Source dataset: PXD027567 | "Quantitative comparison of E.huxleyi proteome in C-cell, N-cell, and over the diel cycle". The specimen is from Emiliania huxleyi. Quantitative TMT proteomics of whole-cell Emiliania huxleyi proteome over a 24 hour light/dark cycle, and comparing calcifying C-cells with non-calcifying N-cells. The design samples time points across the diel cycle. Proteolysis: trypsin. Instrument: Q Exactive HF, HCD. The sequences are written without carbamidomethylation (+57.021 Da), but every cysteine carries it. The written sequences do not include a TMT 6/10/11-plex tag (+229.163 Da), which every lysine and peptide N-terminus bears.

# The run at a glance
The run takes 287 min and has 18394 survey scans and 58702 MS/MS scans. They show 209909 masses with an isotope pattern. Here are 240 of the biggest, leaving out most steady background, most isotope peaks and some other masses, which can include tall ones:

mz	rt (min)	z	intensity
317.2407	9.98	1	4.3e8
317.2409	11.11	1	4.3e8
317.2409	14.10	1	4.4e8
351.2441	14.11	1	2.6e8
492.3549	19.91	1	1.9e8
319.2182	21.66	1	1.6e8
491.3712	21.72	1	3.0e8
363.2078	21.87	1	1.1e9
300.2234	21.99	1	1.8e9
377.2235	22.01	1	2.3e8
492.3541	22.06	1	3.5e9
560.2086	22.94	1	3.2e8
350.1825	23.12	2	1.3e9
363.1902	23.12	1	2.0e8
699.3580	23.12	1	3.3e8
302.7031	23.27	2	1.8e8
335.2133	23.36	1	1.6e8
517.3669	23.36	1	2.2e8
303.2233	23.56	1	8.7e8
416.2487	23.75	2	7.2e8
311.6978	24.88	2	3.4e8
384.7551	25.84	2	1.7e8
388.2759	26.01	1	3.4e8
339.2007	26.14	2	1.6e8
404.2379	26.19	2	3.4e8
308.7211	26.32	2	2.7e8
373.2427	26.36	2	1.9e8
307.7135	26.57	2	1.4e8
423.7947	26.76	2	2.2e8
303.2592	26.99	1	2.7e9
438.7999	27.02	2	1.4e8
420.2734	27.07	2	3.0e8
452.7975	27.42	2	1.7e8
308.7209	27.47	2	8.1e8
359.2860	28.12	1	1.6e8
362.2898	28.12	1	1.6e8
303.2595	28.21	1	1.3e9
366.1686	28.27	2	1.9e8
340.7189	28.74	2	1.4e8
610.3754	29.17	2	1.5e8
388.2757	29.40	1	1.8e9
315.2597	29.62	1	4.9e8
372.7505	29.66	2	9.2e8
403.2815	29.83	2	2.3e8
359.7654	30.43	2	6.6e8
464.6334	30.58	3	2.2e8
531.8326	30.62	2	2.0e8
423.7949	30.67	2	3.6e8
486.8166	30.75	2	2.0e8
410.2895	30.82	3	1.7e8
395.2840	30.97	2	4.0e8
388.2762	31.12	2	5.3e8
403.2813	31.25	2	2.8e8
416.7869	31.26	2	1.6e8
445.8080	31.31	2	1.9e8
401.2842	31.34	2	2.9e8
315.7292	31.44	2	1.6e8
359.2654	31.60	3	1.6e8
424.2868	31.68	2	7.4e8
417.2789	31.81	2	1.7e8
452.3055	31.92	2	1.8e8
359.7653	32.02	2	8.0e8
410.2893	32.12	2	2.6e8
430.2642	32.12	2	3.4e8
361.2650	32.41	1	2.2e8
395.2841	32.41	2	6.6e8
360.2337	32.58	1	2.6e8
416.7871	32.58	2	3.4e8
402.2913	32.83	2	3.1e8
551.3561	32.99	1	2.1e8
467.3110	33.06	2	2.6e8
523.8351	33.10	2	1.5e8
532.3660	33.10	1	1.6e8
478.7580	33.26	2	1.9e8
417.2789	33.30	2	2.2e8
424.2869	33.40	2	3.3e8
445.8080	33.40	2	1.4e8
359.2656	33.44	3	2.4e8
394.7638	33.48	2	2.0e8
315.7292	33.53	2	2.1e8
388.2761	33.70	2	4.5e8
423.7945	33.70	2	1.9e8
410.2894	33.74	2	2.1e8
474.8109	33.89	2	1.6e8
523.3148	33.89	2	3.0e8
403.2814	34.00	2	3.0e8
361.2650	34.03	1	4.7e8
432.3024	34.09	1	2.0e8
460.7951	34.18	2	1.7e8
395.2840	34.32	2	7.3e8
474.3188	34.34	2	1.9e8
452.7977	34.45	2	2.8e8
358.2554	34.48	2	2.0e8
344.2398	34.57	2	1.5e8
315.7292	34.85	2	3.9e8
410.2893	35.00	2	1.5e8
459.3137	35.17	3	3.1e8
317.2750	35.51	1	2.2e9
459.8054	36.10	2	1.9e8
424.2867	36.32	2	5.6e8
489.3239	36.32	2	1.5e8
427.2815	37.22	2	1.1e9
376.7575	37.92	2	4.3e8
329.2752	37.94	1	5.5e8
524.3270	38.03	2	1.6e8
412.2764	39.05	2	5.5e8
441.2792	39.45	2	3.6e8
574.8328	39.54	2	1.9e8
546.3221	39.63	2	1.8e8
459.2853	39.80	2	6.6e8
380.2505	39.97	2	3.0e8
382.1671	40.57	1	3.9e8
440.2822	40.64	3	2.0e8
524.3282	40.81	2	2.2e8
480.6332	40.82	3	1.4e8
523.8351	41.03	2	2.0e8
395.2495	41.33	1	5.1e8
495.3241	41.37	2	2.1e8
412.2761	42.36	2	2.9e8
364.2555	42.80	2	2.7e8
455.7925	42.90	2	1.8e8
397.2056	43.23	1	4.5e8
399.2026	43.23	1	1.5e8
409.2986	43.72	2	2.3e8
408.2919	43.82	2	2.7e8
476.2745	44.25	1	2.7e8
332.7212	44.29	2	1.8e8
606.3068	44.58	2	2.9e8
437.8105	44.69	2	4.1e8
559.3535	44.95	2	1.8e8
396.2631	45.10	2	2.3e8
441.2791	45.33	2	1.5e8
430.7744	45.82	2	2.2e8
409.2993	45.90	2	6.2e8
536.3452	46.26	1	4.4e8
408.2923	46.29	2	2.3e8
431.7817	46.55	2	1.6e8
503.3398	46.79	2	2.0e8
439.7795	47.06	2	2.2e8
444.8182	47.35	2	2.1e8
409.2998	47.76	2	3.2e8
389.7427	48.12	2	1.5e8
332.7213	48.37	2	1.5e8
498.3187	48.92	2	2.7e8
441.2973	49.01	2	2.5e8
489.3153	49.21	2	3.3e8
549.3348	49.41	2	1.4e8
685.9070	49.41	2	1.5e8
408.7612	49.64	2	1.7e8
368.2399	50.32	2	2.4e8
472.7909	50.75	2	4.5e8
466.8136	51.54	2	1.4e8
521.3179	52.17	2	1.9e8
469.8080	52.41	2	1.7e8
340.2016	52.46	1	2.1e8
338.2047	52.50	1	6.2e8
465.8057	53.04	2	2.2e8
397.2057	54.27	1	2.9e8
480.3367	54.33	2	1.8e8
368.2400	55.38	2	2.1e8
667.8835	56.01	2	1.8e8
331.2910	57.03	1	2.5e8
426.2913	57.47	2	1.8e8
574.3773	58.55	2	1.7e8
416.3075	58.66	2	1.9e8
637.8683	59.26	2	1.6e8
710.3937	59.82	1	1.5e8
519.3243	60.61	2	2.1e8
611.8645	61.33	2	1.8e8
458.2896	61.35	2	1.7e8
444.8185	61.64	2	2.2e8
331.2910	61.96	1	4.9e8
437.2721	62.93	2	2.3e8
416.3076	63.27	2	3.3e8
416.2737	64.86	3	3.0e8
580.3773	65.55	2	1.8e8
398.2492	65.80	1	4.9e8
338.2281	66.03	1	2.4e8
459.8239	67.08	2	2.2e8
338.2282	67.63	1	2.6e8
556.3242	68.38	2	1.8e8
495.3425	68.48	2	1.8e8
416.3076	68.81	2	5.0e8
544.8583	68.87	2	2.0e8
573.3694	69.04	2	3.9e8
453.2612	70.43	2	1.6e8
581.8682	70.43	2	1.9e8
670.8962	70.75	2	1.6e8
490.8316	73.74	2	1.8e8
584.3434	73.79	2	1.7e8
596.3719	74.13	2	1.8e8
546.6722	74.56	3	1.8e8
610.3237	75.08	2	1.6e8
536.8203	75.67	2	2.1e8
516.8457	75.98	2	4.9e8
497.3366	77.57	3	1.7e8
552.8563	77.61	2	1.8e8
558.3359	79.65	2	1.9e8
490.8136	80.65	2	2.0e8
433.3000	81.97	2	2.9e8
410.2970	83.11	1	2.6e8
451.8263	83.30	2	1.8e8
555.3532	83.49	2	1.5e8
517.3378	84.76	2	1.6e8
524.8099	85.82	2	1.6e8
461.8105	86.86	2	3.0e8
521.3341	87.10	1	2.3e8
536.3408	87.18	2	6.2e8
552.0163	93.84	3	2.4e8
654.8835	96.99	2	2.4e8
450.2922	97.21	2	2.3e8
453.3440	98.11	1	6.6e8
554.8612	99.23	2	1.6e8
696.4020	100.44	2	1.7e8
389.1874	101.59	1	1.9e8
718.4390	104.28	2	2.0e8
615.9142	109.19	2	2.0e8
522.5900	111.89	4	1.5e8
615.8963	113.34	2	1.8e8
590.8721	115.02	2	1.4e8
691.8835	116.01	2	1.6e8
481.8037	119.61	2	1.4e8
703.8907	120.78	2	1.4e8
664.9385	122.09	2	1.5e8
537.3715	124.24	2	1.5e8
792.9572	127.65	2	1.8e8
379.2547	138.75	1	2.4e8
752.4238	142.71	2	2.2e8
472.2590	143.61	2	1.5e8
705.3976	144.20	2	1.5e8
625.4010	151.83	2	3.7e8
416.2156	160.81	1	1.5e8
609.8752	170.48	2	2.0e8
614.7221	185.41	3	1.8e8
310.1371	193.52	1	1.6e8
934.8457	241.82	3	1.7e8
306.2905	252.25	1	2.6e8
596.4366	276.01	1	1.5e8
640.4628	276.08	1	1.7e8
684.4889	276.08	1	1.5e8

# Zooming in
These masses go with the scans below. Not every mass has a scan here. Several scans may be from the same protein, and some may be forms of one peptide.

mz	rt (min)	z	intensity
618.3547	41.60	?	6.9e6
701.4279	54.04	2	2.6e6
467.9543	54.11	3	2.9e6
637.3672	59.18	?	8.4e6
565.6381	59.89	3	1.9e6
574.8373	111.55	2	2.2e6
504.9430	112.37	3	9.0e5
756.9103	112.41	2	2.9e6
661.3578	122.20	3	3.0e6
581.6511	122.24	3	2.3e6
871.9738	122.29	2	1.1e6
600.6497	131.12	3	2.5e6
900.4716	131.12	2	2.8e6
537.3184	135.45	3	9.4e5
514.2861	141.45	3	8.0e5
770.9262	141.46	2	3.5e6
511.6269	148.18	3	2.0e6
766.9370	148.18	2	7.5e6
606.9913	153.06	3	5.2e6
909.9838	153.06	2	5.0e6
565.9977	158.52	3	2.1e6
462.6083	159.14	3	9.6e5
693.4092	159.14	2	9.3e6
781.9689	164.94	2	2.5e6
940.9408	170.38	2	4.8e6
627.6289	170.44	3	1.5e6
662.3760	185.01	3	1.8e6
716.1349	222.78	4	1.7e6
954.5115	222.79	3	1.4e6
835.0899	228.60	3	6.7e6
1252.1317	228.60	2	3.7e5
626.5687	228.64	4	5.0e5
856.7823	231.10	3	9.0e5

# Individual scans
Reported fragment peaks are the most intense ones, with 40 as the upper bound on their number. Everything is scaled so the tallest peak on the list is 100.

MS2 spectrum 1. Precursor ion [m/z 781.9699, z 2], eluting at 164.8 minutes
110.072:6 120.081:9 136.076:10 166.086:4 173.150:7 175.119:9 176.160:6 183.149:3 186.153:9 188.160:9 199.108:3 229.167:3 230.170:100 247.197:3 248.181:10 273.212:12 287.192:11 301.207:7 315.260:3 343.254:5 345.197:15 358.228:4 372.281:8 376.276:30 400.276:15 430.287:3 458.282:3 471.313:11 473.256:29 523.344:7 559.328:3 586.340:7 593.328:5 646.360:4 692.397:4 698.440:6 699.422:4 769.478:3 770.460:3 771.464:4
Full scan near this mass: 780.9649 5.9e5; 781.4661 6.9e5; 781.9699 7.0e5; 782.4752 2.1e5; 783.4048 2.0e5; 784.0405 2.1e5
Leading candidate: GLALNAAAEFK
Confidence: 99%
Protein: Uncharacterized protein (EMIHUDRAFT_98444, R1DIT6)
Assigned peaks: y1 = 376.28, y2 = 523.34, b1 = 287.19, b2 = 400.28, b3 = 471.31, b5 = 698.44, b6 = 769.48, a2 = 372.28, imm F = 120.08, tag ion = 230.17
Probably co-isolated: AGDIIAVVGCK/2 at m/z 780.97, with b2 = 358.23, b3 = 473.26, b4 = 586.34, y3 = 593.33, y4 = 692.40, b5 = 699.42, b6 = 770.46

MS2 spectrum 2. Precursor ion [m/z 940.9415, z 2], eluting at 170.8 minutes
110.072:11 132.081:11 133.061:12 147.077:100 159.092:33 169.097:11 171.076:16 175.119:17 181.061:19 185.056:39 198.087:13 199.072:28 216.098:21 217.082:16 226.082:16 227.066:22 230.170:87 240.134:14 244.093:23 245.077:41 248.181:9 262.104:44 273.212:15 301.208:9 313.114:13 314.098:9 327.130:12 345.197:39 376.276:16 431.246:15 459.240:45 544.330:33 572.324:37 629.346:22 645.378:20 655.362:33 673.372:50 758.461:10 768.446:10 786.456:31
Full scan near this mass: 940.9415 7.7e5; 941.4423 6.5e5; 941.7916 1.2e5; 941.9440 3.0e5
Leading candidate: DNLTLWTSDENTDQ
Confidence: 95%
Protein: 14-3-3 domain-containing protein (EHUX00137_LOCUS32441, A0A7S3T587)
Assigned peaks: y1 = 147.08, y2 = 262.10, b1 = 345.20, b2 = 459.24, b3 = 572.32, b4 = 673.37, b5 = 786.46, y2-H2O = 244.09, y2-NH3 = 245.08, b4-H2O = 655.36, b5-H2O = 768.45, a2 = 431.25, a3 = 544.33, a4 = 645.38, a5 = 758.46, int NT-H2O = 198.09, int TD-H2O = 199.07, int NT = 216.10, int TD = 217.08, imm W = 159.09, tag ion = 230.17

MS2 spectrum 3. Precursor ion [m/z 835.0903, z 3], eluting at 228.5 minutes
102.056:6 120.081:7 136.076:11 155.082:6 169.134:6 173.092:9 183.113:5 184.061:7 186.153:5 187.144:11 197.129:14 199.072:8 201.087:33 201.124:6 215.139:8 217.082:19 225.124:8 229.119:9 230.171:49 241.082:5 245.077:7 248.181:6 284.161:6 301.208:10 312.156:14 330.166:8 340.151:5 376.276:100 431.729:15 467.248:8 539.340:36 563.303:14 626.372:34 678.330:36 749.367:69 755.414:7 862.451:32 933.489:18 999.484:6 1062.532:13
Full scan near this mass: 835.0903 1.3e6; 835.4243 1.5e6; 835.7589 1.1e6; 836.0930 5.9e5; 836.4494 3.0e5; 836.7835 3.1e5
Leading candidate: AFDDAIAELDTLDEESYK
Confidence: 99%
Protein: 14-3-3 domain-containing protein (EHUX00137_LOCUS32441, A0A7S3T587)
Assigned peaks: y1 = 376.28, y2 = 539.34, y3 = 626.37, y4 = 755.41, y6 = 999.48, b1 = 301.21, b3 = 563.30, b4 = 678.33, b5 = 749.37, b6 = 862.45, b7 = 933.49, b8 = 1062.53, int AE-CO = 173.09, int TL-CO = 187.14, int TL-H2O = 197.13, int DT-H2O = 199.07, int AE = 201.09, int LD-CO = 201.12, int TL = 215.14, int DT = 217.08, int LD = 229.12, int DE = 245.08, int LDT-H2O = 312.16, int LDT = 330.17, imm E = 102.06, imm F = 120.08, imm Y = 136.08, tag ion = 230.17

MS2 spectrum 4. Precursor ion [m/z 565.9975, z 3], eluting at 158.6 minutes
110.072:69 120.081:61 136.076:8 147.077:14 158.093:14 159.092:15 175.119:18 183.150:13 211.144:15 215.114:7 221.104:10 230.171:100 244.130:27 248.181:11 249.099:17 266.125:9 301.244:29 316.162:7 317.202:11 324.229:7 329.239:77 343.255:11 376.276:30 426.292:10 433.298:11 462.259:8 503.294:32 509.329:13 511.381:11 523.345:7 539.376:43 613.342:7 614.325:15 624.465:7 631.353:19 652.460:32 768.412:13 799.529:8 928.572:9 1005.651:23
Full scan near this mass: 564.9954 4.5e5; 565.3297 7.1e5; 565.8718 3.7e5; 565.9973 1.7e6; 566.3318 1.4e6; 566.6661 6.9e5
Leading candidate: VPLLFEHQGLTGR
Confidence: 99%
Protein: CTP synthase (EHUX00137_LOCUS2596, A0A7S3RHY4)
Assigned peaks: y1 = 175.12, y5 = 503.29, y6 = 631.35, y7 = 768.41, b1 = 329.24, b2 = 426.29, b3 = 539.38, b4 = 652.46, b5 = 799.53, b6 = 928.57, y1-NH3 = 158.09, y2-NH3 = 215.11, y3-NH3 = 316.16, y6-H2O = 613.34, y6-NH3 = 614.33, a1 = 301.24, a3 = 511.38, a4 = 624.47, int PL-CO = 183.15, int PL = 211.14, int HQ = 266.13, int PLL = 324.23, imm H = 110.07, imm F = 120.08, tag ion = 230.17

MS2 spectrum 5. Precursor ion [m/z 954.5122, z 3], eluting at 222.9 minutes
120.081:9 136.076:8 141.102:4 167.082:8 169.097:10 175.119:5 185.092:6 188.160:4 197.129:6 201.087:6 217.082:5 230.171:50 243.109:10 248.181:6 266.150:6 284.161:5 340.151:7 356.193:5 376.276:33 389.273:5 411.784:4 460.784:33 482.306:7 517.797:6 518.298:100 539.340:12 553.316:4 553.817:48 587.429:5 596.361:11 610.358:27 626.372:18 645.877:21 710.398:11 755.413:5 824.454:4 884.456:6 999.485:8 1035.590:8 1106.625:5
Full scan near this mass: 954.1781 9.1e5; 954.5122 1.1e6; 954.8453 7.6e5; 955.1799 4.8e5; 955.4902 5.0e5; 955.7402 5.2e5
Leading candidate: KAFDDAIAELDTLDEESYK picked at isotope +1
Confidence: 99%
Protein: 14-3-3 domain-containing protein (EHUX00137_LOCUS32441, A0A7S3T587)
Assigned peaks: y1 = 376.28, y2 = 539.34, y3 = 626.37, y4 = 755.41, y5 = 884.46, y6 = 999.49, b1 = 587.43, b4^2 = 460.78, b5 = 1035.59, b5^2 = 518.30, b6 = 1106.63, b6^2 = 553.82, b7^2 = 610.36, b8^2 = 645.88, b9^2 = 710.40, b11^2 = 824.45, int AE = 201.09, int DT = 217.08, imm F = 120.08, imm Y = 136.08, tag ion = 230.17

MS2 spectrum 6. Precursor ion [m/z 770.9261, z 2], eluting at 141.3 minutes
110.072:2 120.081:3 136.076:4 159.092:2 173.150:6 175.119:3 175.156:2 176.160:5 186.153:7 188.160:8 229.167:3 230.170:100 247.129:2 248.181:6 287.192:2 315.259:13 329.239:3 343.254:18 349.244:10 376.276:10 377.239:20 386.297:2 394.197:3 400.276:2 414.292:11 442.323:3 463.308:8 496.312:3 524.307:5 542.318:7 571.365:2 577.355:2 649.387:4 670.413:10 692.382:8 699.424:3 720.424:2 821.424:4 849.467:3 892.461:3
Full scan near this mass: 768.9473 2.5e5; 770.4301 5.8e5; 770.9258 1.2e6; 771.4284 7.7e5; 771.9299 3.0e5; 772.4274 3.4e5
Leading candidate: LAYDEAWSK
Confidence: 99%
Protein: CTP synthase (EHUX00137_LOCUS2596, A0A7S3RHY4)
Assigned peaks: y1 = 376.28, y2 = 463.31, y3 = 649.39, y4 = 720.42, y5 = 849.47, b1 = 343.25, b2 = 414.29, b3 = 577.36, b4 = 692.38, b5 = 821.42, b6 = 892.46, a1 = 315.26, a2 = 386.30, imm Y = 136.08, imm W = 159.09, tag ion = 230.17

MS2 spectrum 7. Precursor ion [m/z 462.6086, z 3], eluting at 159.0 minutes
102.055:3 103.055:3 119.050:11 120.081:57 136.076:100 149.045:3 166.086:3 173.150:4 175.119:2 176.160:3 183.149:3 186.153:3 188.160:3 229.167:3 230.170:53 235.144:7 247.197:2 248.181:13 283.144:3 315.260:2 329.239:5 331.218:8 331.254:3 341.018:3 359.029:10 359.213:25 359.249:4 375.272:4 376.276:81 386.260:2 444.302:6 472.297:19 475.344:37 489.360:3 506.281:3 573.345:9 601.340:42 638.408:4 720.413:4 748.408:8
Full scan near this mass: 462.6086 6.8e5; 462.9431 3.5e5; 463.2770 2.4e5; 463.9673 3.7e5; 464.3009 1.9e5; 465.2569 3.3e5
Leading candidate: ELEFYVK
Confidence: 99%
Protein: 40S ribosomal protein S8 (EMIHUDRAFT_442198, R1FDV2)
Assigned peaks: y1 = 376.28, y2 = 475.34, y3 = 638.41, b1 = 359.21, b2 = 472.30, b3 = 601.34, b4 = 748.41, y1-NH3 = 359.25, a1 = 331.22, a2 = 444.30, a3 = 573.35, a4 = 720.41, imm E = 102.06, imm F = 120.08, imm Y = 136.08, tag ion = 230.17

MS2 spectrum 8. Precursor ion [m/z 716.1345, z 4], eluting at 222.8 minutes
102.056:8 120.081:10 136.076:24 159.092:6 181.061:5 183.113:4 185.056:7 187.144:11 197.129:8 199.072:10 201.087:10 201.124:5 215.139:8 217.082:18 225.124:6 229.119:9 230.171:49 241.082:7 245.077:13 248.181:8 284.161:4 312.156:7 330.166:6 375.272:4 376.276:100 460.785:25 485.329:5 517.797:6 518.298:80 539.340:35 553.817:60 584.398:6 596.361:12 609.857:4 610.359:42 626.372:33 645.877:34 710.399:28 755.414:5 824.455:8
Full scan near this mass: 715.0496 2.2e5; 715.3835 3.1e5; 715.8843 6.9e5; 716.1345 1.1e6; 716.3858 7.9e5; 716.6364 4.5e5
Leading candidate: KAFDDAIAELDTLDEESYK picked at isotope +1
Confidence: 99%
Protein: 14-3-3 domain-containing protein (EHUX00137_LOCUS32441, A0A7S3T587)
Assigned peaks: y1 = 376.28, y2 = 539.34, y3 = 626.37, y4 = 755.41, b4^2 = 460.79, b5^2 = 518.30, b6^2 = 553.82, b7^2 = 610.36, b8^2 = 645.88, b9^2 = 710.40, b11^2 = 824.46, int TL-CO = 187.14, int TL-H2O = 197.13, int DT-H2O = 199.07, int AE = 201.09, int LD-CO = 201.12, int TL = 215.14, int DT = 217.08, int LD = 229.12, int DE = 245.08, int LDT-H2O = 312.16, int LDT = 330.17, imm E = 102.06, imm F = 120.08, imm Y = 136.08, tag ion = 230.17

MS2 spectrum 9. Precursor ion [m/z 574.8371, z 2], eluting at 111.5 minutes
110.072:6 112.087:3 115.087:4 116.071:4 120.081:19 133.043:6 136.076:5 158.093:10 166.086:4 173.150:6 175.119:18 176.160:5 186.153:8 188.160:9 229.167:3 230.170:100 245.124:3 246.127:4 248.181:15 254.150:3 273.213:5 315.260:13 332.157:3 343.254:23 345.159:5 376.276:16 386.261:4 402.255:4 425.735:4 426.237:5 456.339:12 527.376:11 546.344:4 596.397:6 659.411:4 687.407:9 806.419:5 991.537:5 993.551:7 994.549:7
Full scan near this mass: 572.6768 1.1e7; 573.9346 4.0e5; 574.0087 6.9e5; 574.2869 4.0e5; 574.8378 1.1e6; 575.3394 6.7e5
Leading candidate: LLACISSR
Confidence: 99%
Protein: 40S ribosomal protein S8 (EMIHUDRAFT_442198, R1FDV2)
Assigned peaks: y1 = 175.12, y7 = 806.42, b1 = 343.25, b2 = 456.34, b3 = 527.38, b4 = 687.41, y1-NH3 = 158.09, y2-NH3 = 245.12, y3-NH3 = 332.16, a1 = 315.26, a4 = 659.41, int LAC = 345.16, imm R-NH3 = 112.09, imm C(cam) = 133.04, tag ion = 230.17

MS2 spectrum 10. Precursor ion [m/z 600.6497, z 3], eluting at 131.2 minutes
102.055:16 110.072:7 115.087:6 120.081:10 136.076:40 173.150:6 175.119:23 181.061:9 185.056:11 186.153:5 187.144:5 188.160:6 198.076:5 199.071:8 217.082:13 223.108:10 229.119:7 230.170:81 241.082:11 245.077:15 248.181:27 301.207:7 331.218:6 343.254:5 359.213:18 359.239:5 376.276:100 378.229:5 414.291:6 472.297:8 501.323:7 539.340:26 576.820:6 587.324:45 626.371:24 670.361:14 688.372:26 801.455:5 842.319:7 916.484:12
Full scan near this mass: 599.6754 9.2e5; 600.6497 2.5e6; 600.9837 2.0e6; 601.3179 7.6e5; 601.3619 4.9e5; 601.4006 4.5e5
Compared with scan 3, this peptide measures about 703.32 Da lighter. Recurring here: that scan's y1, y2 and y3. Moved by the same mass: that scan's b8 to 359.21 (b1 here).
Leading candidate: ELDTLDEESYK
Confidence: 99%
Protein: 14-3-3 domain-containing protein (EHUX00137_LOCUS32441, A0A7S3T587)
Assigned peaks: y1 = 376.28, y2 = 539.34, y3 = 626.37, b1 = 359.21, b2 = 472.30, b3 = 587.32, b4 = 688.37, b5 = 801.46, b6 = 916.48, b4-H2O = 670.36, a1 = 331.22, int DT-H2O = 199.07, int DT = 217.08, int LD = 229.12, int DE = 245.08, imm E = 102.06, imm Y = 136.08, tag ion = 230.17

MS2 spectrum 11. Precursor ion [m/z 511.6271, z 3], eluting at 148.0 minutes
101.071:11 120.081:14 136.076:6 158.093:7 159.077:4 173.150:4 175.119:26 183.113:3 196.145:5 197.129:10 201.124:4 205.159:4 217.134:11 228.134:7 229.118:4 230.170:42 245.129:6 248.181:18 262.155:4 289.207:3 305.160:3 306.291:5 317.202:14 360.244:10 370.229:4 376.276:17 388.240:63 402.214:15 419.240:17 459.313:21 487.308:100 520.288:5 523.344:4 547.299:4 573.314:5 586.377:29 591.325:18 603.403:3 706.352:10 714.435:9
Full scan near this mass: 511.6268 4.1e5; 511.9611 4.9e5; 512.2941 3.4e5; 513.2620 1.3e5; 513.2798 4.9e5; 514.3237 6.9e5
Leading candidate: SAVVQIDATPFR
Confidence: 99%
Protein: 40S ribosomal protein S8 (EMIHUDRAFT_442198, R1FDV2)
Assigned peaks: y1 = 175.12, y3 = 419.24, y4 = 520.29, y5 = 591.33, y6 = 706.35, y10^2 = 573.31, b1 = 317.20, b2 = 388.24, b3 = 487.31, b4 = 586.38, b5 = 714.44, y1-NH3 = 158.09, y2-NH3 = 305.16, y3-NH3 = 402.21, b2-H2O = 370.23, a1 = 289.21, a2 = 360.24, a3 = 459.31, int ID-CO = 201.12, int PF-CO = 217.13, int VQ = 228.13, int ID = 229.12, int PF = 245.13, imm Q = 101.07, imm F = 120.08, tag ion = 230.17

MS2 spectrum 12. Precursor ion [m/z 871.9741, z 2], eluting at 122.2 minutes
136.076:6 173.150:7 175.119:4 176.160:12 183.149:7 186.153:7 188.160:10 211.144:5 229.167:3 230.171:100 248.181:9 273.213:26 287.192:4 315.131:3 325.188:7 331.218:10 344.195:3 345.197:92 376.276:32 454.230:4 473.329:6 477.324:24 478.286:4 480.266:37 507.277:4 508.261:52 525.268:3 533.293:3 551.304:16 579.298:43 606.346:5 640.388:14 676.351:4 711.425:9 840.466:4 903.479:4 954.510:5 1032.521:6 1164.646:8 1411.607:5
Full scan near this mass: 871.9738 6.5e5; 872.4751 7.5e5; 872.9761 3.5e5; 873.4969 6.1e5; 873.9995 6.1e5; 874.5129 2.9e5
Leading candidate: DYAPLNEAYTK
Confidence: 99%
Protein: Uncharacterized protein (EMIHUDRAFT_98444, R1DIT6)
Assigned peaks: y1 = 376.28, y2 = 477.32, y3 = 640.39, y4 = 711.43, y5 = 840.47, y6 = 954.51, y8 = 1164.65, b1 = 345.20, b2 = 508.26, b3 = 579.30, b4 = 676.35, b6 = 903.48, b7 = 1032.52, a2 = 480.27, a3 = 551.30, int PL-CO = 183.15, int PL = 211.14, int NEA = 315.13, int PLN = 325.19, int PLNE = 454.23, int PLNEA = 525.27, imm Y = 136.08, tag ion = 230.17

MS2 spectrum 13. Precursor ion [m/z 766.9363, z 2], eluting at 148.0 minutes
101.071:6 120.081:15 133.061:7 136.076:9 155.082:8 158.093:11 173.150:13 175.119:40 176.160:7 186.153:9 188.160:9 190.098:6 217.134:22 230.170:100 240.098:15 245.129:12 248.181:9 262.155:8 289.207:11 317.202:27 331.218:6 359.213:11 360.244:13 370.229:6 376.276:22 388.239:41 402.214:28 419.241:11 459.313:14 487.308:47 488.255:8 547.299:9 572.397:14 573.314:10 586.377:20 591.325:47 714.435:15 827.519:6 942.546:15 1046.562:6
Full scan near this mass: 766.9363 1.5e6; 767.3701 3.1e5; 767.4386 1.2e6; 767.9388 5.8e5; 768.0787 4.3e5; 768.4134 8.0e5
Same neutral mass as scan 11, in a different charge state and at about the same time. Shared peaks include that scan's b2, b3, b4, b5, y1, y3, y5 and y10^2.
Leading candidate: SAVVQIDATPFR
Confidence: 99%
Protein: 40S ribosomal protein S8 (EMIHUDRAFT_442198, R1FDV2)
Assigned peaks: y1 = 175.12, y3 = 419.24, y5 = 591.33, y9 = 1046.56, y10^2 = 573.31, b1 = 317.20, b2 = 388.24, b3 = 487.31, b4 = 586.38, b5 = 714.44, b6 = 827.52, b7 = 942.55, y1-NH3 = 158.09, y3-NH3 = 402.21, b2-H2O = 370.23, a1 = 289.21, a2 = 360.24, a3 = 459.31, int PF-CO = 217.13, int PF = 245.13, imm Q = 101.07, imm F = 120.08, tag ion = 230.17

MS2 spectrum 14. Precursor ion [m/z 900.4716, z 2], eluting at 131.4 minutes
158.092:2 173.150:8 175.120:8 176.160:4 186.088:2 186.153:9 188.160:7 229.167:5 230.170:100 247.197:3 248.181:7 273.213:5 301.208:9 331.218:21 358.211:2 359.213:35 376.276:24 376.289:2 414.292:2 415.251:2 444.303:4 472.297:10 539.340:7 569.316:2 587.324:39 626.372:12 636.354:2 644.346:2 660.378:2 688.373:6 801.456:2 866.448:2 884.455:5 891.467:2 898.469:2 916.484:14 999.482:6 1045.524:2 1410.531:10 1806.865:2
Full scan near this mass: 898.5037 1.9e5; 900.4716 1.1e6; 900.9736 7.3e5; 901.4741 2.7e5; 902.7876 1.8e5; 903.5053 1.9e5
The same neutral mass as scan 10, at another charge and at about the same time. The peaks in common include scan 10's b2, b3, b4, b5, b6, y1, y2 and y3.
Leading candidate: ELDTLDEESYK
Confidence: 99%
Protein: 14-3-3 domain-containing protein (EHUX00137_LOCUS32441, A0A7S3T587)
Assigned peaks: y1 = 376.28, y2 = 539.34, y3 = 626.37, y5 = 884.46, y6 = 999.48, b1 = 359.21, b2 = 472.30, b3 = 587.32, b4 = 688.37, b5 = 801.46, b6 = 916.48, b7 = 1045.52, y5-H2O = 866.45, b3-H2O = 569.32, b6-H2O = 898.47, a1 = 331.22, a2 = 444.30, a4 = 660.38, p-H2O^2 = 891.47, tag ion = 230.17

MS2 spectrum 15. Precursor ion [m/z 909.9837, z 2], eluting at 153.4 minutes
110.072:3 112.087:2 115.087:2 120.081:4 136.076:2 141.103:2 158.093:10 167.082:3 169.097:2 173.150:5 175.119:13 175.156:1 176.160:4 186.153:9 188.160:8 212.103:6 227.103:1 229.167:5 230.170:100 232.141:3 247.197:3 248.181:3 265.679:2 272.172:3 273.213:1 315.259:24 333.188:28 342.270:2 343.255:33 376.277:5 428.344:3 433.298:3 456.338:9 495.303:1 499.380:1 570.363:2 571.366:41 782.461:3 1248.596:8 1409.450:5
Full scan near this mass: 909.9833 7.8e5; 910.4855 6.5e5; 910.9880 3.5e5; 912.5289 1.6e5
Leading candidate: IIDPNINSQFDTGR
Confidence: 99%
Protein: 40S ribosomal protein S8 (EMIHUDRAFT_442198, R1FDV2)
Assigned peaks: y1 = 175.12, y2 = 232.14, y3 = 333.19, y11 = 1248.60, b1 = 343.26, b2 = 456.34, b3 = 571.37, b5 = 782.46, y1-NH3 = 158.09, a1 = 315.26, a2 = 428.34, int PN = 212.10, imm R-NH3 = 112.09, imm F = 120.08, tag ion = 230.17

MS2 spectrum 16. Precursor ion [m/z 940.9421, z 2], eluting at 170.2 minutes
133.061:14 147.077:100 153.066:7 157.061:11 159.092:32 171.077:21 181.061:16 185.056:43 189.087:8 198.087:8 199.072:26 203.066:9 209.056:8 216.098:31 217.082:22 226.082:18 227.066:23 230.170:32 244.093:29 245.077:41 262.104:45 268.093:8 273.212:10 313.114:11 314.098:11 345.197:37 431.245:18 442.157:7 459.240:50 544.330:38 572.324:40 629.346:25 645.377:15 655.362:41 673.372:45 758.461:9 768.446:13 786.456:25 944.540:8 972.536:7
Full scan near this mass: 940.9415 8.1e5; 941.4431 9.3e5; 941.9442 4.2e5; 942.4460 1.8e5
Same precursor as scan 2. Recurring here: that scan's b1, b2, b3, b4, b5, y1 and y2.
Leading candidate: DNLTLWTSDENTDQ
Confidence: 98%
Protein: 14-3-3 domain-containing protein (EHUX00137_LOCUS32441, A0A7S3T587)
Assigned peaks: y1 = 147.08, y2 = 262.10, b1 = 345.20, b2 = 459.24, b3 = 572.32, b4 = 673.37, b5 = 786.46, b6 = 972.54, y2-H2O = 244.09, y2-NH3 = 245.08, b4-H2O = 655.36, b5-H2O = 768.45, a2 = 431.25, a3 = 544.33, a4 = 645.38, a5 = 758.46, a6 = 944.54, int TS-H2O = 171.08, int SD-H2O = 185.06, int TS = 189.09, int NT-H2O = 198.09, int TD-H2O = 199.07, int SD = 203.07, int NT = 216.10, int TD = 217.08, imm W = 159.09, tag ion = 230.17

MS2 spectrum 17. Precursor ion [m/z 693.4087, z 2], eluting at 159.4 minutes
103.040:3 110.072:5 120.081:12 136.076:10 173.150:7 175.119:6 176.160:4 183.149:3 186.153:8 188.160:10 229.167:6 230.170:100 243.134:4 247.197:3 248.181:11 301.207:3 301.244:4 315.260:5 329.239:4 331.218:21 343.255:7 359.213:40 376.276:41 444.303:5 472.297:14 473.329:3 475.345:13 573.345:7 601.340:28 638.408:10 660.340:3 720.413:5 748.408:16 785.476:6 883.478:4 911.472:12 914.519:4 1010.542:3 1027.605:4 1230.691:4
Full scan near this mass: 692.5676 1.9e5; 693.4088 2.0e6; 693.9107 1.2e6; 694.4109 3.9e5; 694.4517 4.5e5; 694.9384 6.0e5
Same neutral mass as scan 7, at another charge and at about the same time. Shared peaks include that scan's b1, b2, b3, b4, y1, y2 and y3.
Leading candidate: ELEFYVK
Confidence: 99%
Protein: 40S ribosomal protein S8 (EMIHUDRAFT_442198, R1FDV2)
Assigned peaks: y1 = 376.28, y2 = 475.35, y3 = 638.41, y4 = 785.48, y5 = 914.52, y6 = 1027.61, b1 = 359.21, b2 = 472.30, b3 = 601.34, b4 = 748.41, b5 = 911.47, b6 = 1010.54, a1 = 331.22, a2 = 444.30, a3 = 573.35, a4 = 720.41, a5 = 883.48, int LE = 243.13, imm F = 120.08, imm Y = 136.08, tag ion = 230.17

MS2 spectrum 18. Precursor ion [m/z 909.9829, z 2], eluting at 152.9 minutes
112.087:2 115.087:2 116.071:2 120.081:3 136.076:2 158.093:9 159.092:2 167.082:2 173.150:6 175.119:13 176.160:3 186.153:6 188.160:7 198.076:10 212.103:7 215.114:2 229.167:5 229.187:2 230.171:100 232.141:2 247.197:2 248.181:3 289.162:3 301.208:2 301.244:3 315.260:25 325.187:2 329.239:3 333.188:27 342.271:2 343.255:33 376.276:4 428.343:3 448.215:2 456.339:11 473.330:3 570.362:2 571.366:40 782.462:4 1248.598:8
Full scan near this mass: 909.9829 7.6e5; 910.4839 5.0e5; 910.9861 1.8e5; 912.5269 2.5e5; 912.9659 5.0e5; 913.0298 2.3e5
Same precursor as scan 15. The peaks in common include that scan's b1, b2, b3, b5, y1, y2, y3 and y11.
Leading candidate: IIDPNINSQFDTGR
Confidence: 99%
Protein: 40S ribosomal protein S8 (EMIHUDRAFT_442198, R1FDV2)
Assigned peaks: y1 = 175.12, y2 = 232.14, y3 = 333.19, y4 = 448.22, y11 = 1248.60, b1 = 343.26, b2 = 456.34, b3 = 571.37, b5 = 782.46, y1-NH3 = 158.09, y2-NH3 = 215.11, a1 = 315.26, a2 = 428.34, int PN = 212.10, int PNI = 325.19, imm R-NH3 = 112.09, imm F = 120.08, tag ion = 230.17

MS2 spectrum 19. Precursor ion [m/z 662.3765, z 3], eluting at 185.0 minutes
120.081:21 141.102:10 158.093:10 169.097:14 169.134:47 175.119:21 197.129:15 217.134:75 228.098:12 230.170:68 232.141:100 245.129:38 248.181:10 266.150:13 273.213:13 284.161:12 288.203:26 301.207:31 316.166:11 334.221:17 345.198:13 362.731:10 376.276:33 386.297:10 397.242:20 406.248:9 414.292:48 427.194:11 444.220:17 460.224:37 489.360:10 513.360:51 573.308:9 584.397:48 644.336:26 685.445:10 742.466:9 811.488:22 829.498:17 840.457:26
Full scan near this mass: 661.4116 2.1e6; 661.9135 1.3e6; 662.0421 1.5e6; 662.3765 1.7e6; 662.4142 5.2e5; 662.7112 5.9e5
Leading candidate: AIVATGSPFAPVSLPDGR picked at isotope +1
Confidence: 99%
Protein: Malic enzyme (EHUX00137_LOCUS17581, A0A7S3SCG8)
Assigned peaks: y1 = 175.12, y2 = 232.14, y4 = 444.22, y6 = 644.34, y8 = 840.46, b1 = 301.21, b2 = 414.29, b3 = 513.36, b4 = 584.40, b5 = 685.45, b6 = 742.47, b7 = 829.50, y1-NH3 = 158.09, y4-NH3 = 427.19, b7-H2O = 811.49, a1 = 273.21, a2 = 386.30, int AP-CO = 141.10, int AP = 169.10, int PV-CO = 169.13, int PV = 197.13, int PF-CO = 217.13, int PF = 245.13, int PVS-H2O = 266.15, int PVS = 284.16, int PFA = 316.17, int PVSL = 397.24, imm F = 120.08, tag ion = 230.17

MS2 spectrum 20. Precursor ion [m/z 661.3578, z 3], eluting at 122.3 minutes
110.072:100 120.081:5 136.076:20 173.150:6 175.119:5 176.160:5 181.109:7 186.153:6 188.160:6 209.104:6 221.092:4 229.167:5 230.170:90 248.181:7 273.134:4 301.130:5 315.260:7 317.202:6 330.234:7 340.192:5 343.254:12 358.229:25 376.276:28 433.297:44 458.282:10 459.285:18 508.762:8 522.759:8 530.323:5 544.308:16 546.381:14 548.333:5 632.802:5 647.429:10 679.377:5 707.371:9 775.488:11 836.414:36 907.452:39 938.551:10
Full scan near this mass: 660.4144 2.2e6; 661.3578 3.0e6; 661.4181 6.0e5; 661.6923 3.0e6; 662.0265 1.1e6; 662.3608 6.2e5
Leading candidate: QWYEAHYGATLGK
Confidence: 99%
Protein: 40S ribosomal protein S8 (EMIHUDRAFT_442198, R1FDV2)
Assigned peaks: y1 = 376.28, y2 = 433.30, y3 = 546.38, y4 = 647.43, y6 = 775.49, y7 = 938.55, b1 = 358.23, b2 = 544.31, b3 = 707.37, b4 = 836.41, b5 = 907.45, b6^2 = 522.76, b8^2 = 632.80, a1 = 330.23, a3 = 679.38, int AH-CO = 181.11, int AH = 209.10, int YG = 221.09, int HY-CO = 273.13, int HY = 301.13, imm H = 110.07, imm Y = 136.08, tag ion = 230.17

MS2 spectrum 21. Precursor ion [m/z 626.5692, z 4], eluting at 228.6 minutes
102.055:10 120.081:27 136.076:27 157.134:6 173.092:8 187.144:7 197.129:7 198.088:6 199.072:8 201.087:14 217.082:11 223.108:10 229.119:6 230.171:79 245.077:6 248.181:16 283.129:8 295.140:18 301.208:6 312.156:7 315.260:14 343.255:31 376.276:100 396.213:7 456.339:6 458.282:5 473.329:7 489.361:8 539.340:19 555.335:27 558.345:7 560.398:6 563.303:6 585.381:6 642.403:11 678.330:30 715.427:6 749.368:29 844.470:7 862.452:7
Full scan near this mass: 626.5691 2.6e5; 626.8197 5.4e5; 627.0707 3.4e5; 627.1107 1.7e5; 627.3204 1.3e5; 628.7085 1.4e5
The same neutral mass as scan 3, at another charge and at about the same time. Shared peaks include that scan's b1, b3, b4, b5, b6, y1 and y2.
Leading candidate: AFDDAIAELDTLDEESYK
Confidence: 90%
Protein: 14-3-3 domain-containing protein (EHUX00137_LOCUS32441, A0A7S3T587)
Assigned peaks: y1 = 376.28, y2 = 539.34, b1 = 301.21, b3 = 563.30, b4 = 678.33, b5 = 749.37, b6 = 862.45, int AE-CO = 173.09, int DT-H2O = 199.07, int AE = 201.09, int DT = 217.08, int LD = 229.12, int DE = 245.08, imm E = 102.06, imm F = 120.08, imm Y = 136.08, tag ion = 230.17

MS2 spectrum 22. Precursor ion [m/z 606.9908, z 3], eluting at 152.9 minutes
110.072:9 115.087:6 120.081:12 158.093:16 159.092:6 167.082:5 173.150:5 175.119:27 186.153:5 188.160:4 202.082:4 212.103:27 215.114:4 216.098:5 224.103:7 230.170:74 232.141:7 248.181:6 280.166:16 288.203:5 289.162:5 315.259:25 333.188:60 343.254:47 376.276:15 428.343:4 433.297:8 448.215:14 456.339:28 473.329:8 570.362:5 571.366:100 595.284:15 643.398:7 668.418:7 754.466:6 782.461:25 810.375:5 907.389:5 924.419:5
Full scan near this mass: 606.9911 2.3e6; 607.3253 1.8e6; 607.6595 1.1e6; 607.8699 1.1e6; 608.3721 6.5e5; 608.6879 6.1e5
Same neutral mass as scan 18, in a different charge state and at about the same time. Shared peaks include scan 18's b1, b2, b3, b5, y1, y2, y3 and y4.
Leading candidate: IIDPNINSQFDTGR
Confidence: 99%
Protein: 40S ribosomal protein S8 (EMIHUDRAFT_442198, R1FDV2)
Assigned peaks: y1 = 175.12, y2 = 232.14, y3 = 333.19, y4 = 448.22, y5 = 595.28, y7 = 810.38, y8 = 924.42, b1 = 343.25, b2 = 456.34, b3 = 571.37, b4 = 668.42, b5 = 782.46, y1-NH3 = 158.09, y2-NH3 = 215.11, y4-NH3^2 = 216.10, y8-NH3 = 907.39, a1 = 315.26, a2 = 428.34, a5 = 754.47, int NS = 202.08, int PN = 212.10, imm F = 120.08, tag ion = 230.17

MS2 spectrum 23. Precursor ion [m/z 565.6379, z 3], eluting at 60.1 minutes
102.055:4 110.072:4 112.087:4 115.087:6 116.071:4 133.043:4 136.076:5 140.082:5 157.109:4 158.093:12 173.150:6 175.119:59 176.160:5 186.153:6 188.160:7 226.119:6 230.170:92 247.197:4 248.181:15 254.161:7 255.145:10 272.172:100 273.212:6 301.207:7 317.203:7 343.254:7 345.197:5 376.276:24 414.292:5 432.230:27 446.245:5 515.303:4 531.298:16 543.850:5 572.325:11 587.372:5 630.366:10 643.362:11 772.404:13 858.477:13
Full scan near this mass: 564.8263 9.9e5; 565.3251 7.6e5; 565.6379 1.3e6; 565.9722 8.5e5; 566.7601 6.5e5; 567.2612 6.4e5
Leading candidate: no confident match

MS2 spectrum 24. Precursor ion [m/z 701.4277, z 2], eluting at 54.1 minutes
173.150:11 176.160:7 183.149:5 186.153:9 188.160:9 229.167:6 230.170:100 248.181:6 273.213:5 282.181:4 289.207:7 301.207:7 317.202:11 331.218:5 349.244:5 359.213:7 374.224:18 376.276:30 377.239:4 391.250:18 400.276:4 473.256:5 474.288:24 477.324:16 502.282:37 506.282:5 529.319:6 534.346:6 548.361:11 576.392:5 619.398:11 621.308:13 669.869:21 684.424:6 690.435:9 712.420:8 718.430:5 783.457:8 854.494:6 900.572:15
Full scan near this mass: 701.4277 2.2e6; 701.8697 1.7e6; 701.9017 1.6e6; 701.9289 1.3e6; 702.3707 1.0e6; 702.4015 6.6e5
Leading candidate: SGQPLAAATK
Confidence: 99%
Protein: CTP synthase (EHUX00137_LOCUS2596, A0A7S3RHY4)
Assigned peaks: y1 = 376.28, y2 = 477.32, y3 = 548.36, y4 = 619.40, y5 = 690.44, y7 = 900.57, b1 = 317.20, b2 = 374.22, b3 = 502.28, b5 = 712.42, b6 = 783.46, b7 = 854.49, a1 = 289.21, a3 = 474.29, a5 = 684.42, int PLA = 282.18, tag ion = 230.17

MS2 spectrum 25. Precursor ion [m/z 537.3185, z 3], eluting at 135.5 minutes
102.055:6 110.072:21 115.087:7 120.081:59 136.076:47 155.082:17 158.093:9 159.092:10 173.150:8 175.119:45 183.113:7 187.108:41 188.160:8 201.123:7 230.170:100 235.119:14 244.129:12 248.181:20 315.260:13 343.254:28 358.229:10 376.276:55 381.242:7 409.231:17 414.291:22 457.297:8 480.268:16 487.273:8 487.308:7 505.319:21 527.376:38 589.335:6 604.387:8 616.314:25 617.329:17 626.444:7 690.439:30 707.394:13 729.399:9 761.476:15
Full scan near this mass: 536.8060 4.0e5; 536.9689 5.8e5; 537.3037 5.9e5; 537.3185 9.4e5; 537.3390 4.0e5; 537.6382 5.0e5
Leading candidate: LALYAAAGGIAPHR
Confidence: 99%
Protein: Malic enzyme (EHUX00137_LOCUS17581, A0A7S3SCG8)
Assigned peaks: y1 = 175.12, y3 = 409.23, y4 = 480.27, y7 = 707.39, b1 = 343.25, b2 = 414.29, b3 = 527.38, b4 = 690.44, b5 = 761.48, y1-NH3 = 158.09, a1 = 315.26, imm H = 110.07, imm Y = 136.08, tag ion = 230.17

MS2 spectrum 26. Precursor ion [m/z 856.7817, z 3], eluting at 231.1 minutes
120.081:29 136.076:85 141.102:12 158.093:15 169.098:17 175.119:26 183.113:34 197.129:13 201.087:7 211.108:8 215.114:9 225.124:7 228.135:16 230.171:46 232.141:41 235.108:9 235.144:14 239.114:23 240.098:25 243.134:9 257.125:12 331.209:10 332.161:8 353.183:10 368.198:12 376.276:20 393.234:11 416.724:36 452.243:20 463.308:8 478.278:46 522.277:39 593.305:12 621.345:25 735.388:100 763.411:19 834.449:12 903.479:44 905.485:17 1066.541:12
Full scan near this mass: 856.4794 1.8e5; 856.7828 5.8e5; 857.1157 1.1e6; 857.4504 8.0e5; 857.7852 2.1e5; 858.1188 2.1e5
Leading candidate: YEVNPAYVQQLEAAGLDFVGR
Confidence: 99%
Protein: CTP synthase (EHUX00137_LOCUS2596, A0A7S3RHY4)
Assigned peaks: y1 = 175.12, y2 = 232.14, y3 = 331.21, y4 = 478.28, y5 = 593.31, y7 = 763.41, y8 = 834.45, y9 = 905.49, b1 = 393.23, b2 = 522.28, b3 = 621.35, b4 = 735.39, b6 = 903.48, b7 = 1066.54, y1-NH3 = 158.09, y2-NH3 = 215.11, int PA-CO = 141.10, int PA = 169.10, int EA = 201.09, int LE-H2O = 225.12, int VQ = 228.14, int AY = 235.11, int LE = 243.13, int QQ = 257.13, int PAY = 332.16, imm F = 120.08, imm Y = 136.08, tag ion = 230.17

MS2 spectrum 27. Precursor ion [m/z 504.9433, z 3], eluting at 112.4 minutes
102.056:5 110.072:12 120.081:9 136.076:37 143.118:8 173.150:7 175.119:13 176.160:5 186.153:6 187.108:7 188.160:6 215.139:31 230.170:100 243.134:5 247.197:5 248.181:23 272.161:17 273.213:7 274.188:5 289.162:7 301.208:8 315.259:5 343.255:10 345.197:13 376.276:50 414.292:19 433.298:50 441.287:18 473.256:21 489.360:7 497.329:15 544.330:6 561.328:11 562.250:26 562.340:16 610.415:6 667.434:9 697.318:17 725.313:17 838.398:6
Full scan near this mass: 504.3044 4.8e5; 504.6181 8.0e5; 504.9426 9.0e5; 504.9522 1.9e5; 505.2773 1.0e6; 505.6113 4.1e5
Leading candidate: CDGYILEGK
Confidence: 98%
Protein: 40S ribosomal protein S8 (EMIHUDRAFT_442198, R1FDV2)
Assigned peaks: y1 = 376.28, y2 = 433.30, y3 = 562.34, b3 = 562.25, b4 = 725.31, b5 = 838.40, y3-H2O = 544.33, a4 = 697.32, imm E = 102.06, imm Y = 136.08, tag ion = 230.17

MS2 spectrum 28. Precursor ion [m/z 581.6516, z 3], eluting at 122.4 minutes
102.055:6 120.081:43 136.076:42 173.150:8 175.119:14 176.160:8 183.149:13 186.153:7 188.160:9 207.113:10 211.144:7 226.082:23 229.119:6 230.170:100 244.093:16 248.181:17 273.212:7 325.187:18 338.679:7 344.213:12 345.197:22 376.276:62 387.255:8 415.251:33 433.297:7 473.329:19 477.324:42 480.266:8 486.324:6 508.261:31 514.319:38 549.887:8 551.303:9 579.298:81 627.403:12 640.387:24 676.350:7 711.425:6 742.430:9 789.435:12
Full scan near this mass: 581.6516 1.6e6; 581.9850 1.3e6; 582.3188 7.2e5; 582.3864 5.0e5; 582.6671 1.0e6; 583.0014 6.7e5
The same neutral mass as scan 12, at another charge and at about the same time. Recurring here: scan 12's b1, b2, b3, b4, y1, y2, y3 and y4.
Leading candidate: DYAPLNEAYTK
Confidence: 99%
Protein: Uncharacterized protein (EMIHUDRAFT_98444, R1DIT6)
Assigned peaks: y1 = 376.28, y2 = 477.32, y3 = 640.39, y4 = 711.43, b1 = 345.20, b2 = 508.26, b3 = 579.30, b4 = 676.35, b5 = 789.44, a2 = 480.27, a3 = 551.30, int PL-CO = 183.15, int PL = 211.14, int NE-H2O = 226.08, int NE = 244.09, int PLN = 325.19, imm E = 102.06, imm Y = 136.08, tag ion = 230.17

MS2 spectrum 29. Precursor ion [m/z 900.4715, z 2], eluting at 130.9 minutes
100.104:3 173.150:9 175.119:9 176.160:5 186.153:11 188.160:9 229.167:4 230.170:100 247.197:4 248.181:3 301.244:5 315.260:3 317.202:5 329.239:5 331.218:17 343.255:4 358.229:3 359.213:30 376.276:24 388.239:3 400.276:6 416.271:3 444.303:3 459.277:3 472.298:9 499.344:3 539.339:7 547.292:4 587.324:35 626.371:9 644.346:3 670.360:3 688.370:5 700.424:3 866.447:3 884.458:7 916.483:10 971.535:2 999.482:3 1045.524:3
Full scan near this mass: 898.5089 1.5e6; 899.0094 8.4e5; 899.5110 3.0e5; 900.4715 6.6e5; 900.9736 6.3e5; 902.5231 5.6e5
Same precursor as scan 14. Shared peaks include that scan's b4, b6, b7, y1, y2, y3, y5 and y6.
Leading candidate: ELDTLDEESYK
Confidence: 99%
Protein: 14-3-3 domain-containing protein (EHUX00137_LOCUS32441, A0A7S3T587)
Assigned peaks: y1 = 376.28, y2 = 539.34, y3 = 626.37, y5 = 884.46, y6 = 999.48, b1 = 359.21, b2 = 472.30, b3 = 587.32, b4 = 688.37, b6 = 916.48, b7 = 1045.52, y5-H2O = 866.45, b4-H2O = 670.36, a1 = 331.22, a2 = 444.30, tag ion = 230.17

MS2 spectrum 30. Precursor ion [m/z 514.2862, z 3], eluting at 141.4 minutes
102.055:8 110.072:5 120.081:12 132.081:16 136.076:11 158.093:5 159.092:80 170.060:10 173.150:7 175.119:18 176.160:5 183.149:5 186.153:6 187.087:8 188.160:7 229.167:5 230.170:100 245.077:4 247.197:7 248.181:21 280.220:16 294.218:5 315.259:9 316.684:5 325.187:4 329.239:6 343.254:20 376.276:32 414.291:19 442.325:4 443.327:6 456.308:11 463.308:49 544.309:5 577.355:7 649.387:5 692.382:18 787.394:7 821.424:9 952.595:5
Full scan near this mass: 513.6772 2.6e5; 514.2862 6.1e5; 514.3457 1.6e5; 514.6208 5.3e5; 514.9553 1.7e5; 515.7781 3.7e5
The same neutral mass as scan 6, at another charge and at about the same time. The peaks in common include that scan's b1, b2, b3, b4, b5, y1, y2 and y3.
Leading candidate: LAYDEAWSK
Confidence: 99%
Protein: CTP synthase (EHUX00137_LOCUS2596, A0A7S3RHY4)
Assigned peaks: y1 = 376.28, y2 = 463.31, y3 = 649.39, b1 = 343.25, b2 = 414.29, b3 = 577.36, b4 = 692.38, b5 = 821.42, y3-NH3^2 = 316.68, a1 = 315.26, int DE = 245.08, imm E = 102.06, imm Y = 136.08, imm W = 159.09, tag ion = 230.17

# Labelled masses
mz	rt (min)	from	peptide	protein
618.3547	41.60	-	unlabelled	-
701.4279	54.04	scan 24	SGQPLAAATK	CTP synthase (A0A7S3RHY4)
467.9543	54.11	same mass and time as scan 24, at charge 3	SGQPLAAATK	CTP synthase (A0A7S3RHY4)
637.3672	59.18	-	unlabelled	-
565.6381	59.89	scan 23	unlabelled	-
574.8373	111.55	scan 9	LLACISSR	40S ribosomal protein S8 (R1FDV2)
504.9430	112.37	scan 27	CDGYILEGK	40S ribosomal protein S8 (R1FDV2)
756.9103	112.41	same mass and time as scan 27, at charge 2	CDGYILEGK	40S ribosomal protein S8 (R1FDV2)
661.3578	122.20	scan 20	QWYEAHYGATLGK	40S ribosomal protein S8 (R1FDV2)
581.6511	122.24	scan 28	DYAPLNEAYTK	Uncharacterized protein (R1DIT6)
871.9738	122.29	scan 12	DYAPLNEAYTK	Uncharacterized protein (R1DIT6)
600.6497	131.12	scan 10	ELDTLDEESYK	14-3-3 domain-containing protein (A0A7S3T587)
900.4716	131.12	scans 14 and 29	ELDTLDEESYK	14-3-3 domain-containing protein (A0A7S3T587)
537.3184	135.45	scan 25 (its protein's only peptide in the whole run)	LALYAAAGGIAPHR	Malic enzyme (A0A7S3SCG8) (rests on one peptide)
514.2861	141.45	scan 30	LAYDEAWSK	CTP synthase (A0A7S3RHY4)
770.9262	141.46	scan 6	LAYDEAWSK	CTP synthase (A0A7S3RHY4)
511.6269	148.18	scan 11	SAVVQIDATPFR	40S ribosomal protein S8 (R1FDV2)
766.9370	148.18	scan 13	SAVVQIDATPFR	40S ribosomal protein S8 (R1FDV2)
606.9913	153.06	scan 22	IIDPNINSQFDTGR	40S ribosomal protein S8 (R1FDV2)
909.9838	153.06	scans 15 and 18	IIDPNINSQFDTGR	40S ribosomal protein S8 (R1FDV2)
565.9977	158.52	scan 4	VPLLFEHQGLTGR	CTP synthase (A0A7S3RHY4)
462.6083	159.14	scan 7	ELEFYVK	40S ribosomal protein S8 (R1FDV2)
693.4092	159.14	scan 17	ELEFYVK	40S ribosomal protein S8 (R1FDV2)
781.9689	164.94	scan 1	GLALNAAAEFK	Uncharacterized protein (R1DIT6)
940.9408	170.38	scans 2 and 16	DNLTLWTSDENTDQ	14-3-3 domain-containing protein (A0A7S3T587)
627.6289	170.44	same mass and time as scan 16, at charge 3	DNLTLWTSDENTDQ	14-3-3 domain-containing protein (A0A7S3T587)
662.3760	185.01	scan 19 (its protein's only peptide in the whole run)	AIVATGSPFAPVSLPDGR picked at isotope +1	Malic enzyme (A0A7S3SCG8) (rests on one peptide)
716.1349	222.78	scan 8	KAFDDAIAELDTLDEESYK picked at isotope +1	14-3-3 domain-containing protein (A0A7S3T587)
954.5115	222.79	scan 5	KAFDDAIAELDTLDEESYK picked at isotope +1	14-3-3 domain-containing protein (A0A7S3T587)
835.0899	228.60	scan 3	AFDDAIAELDTLDEESYK	14-3-3 domain-containing protein (A0A7S3T587)
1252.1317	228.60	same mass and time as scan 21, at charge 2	AFDDAIAELDTLDEESYK	14-3-3 domain-containing protein (A0A7S3T587)
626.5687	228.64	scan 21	AFDDAIAELDTLDEESYK	14-3-3 domain-containing protein (A0A7S3T587)
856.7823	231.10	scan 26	YEVNPAYVQQLEAAGLDFVGR	CTP synthase (A0A7S3RHY4)

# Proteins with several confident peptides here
- Scans 1, 12 and 28: 2 peptides of Uncharacterized protein (EMIHUDRAFT_98444, R1DIT6). These scans cover residues 113-123 and 139-149 of its 154 residues.
- Scans 2, 3, 5, 8, 10, 14, 16, 21 and 29: 4 peptides of 14-3-3 domain-containing protein (EHUX00137_LOCUS32441, A0A7S3T587). These scans cover residues 234-252 and 263-276 of its 276 residues.
- Scans 4, 6, 24, 26 and 30: 4 peptides of CTP synthase (EHUX00137_LOCUS2596, A0A7S3RHY4). These scans cover residues 260-269, 295-307, 396-404 and 526-546 of its 600 residues.
- Scans 7, 9, 11, 13, 15, 17, 18, 20, 22 and 27: 6 peptides of 40S ribosomal protein S8 (EMIHUDRAFT_442198, R1FDV2). These scans cover residues 99-123, 156-177 and 184-199 of its 206 residues.
- Scans 19 and 25: 2 peptides of Malic enzyme (EHUX00137_LOCUS17581, A0A7S3SCG8). These scans cover residues 208-221 and 472-489 of its 612 residues.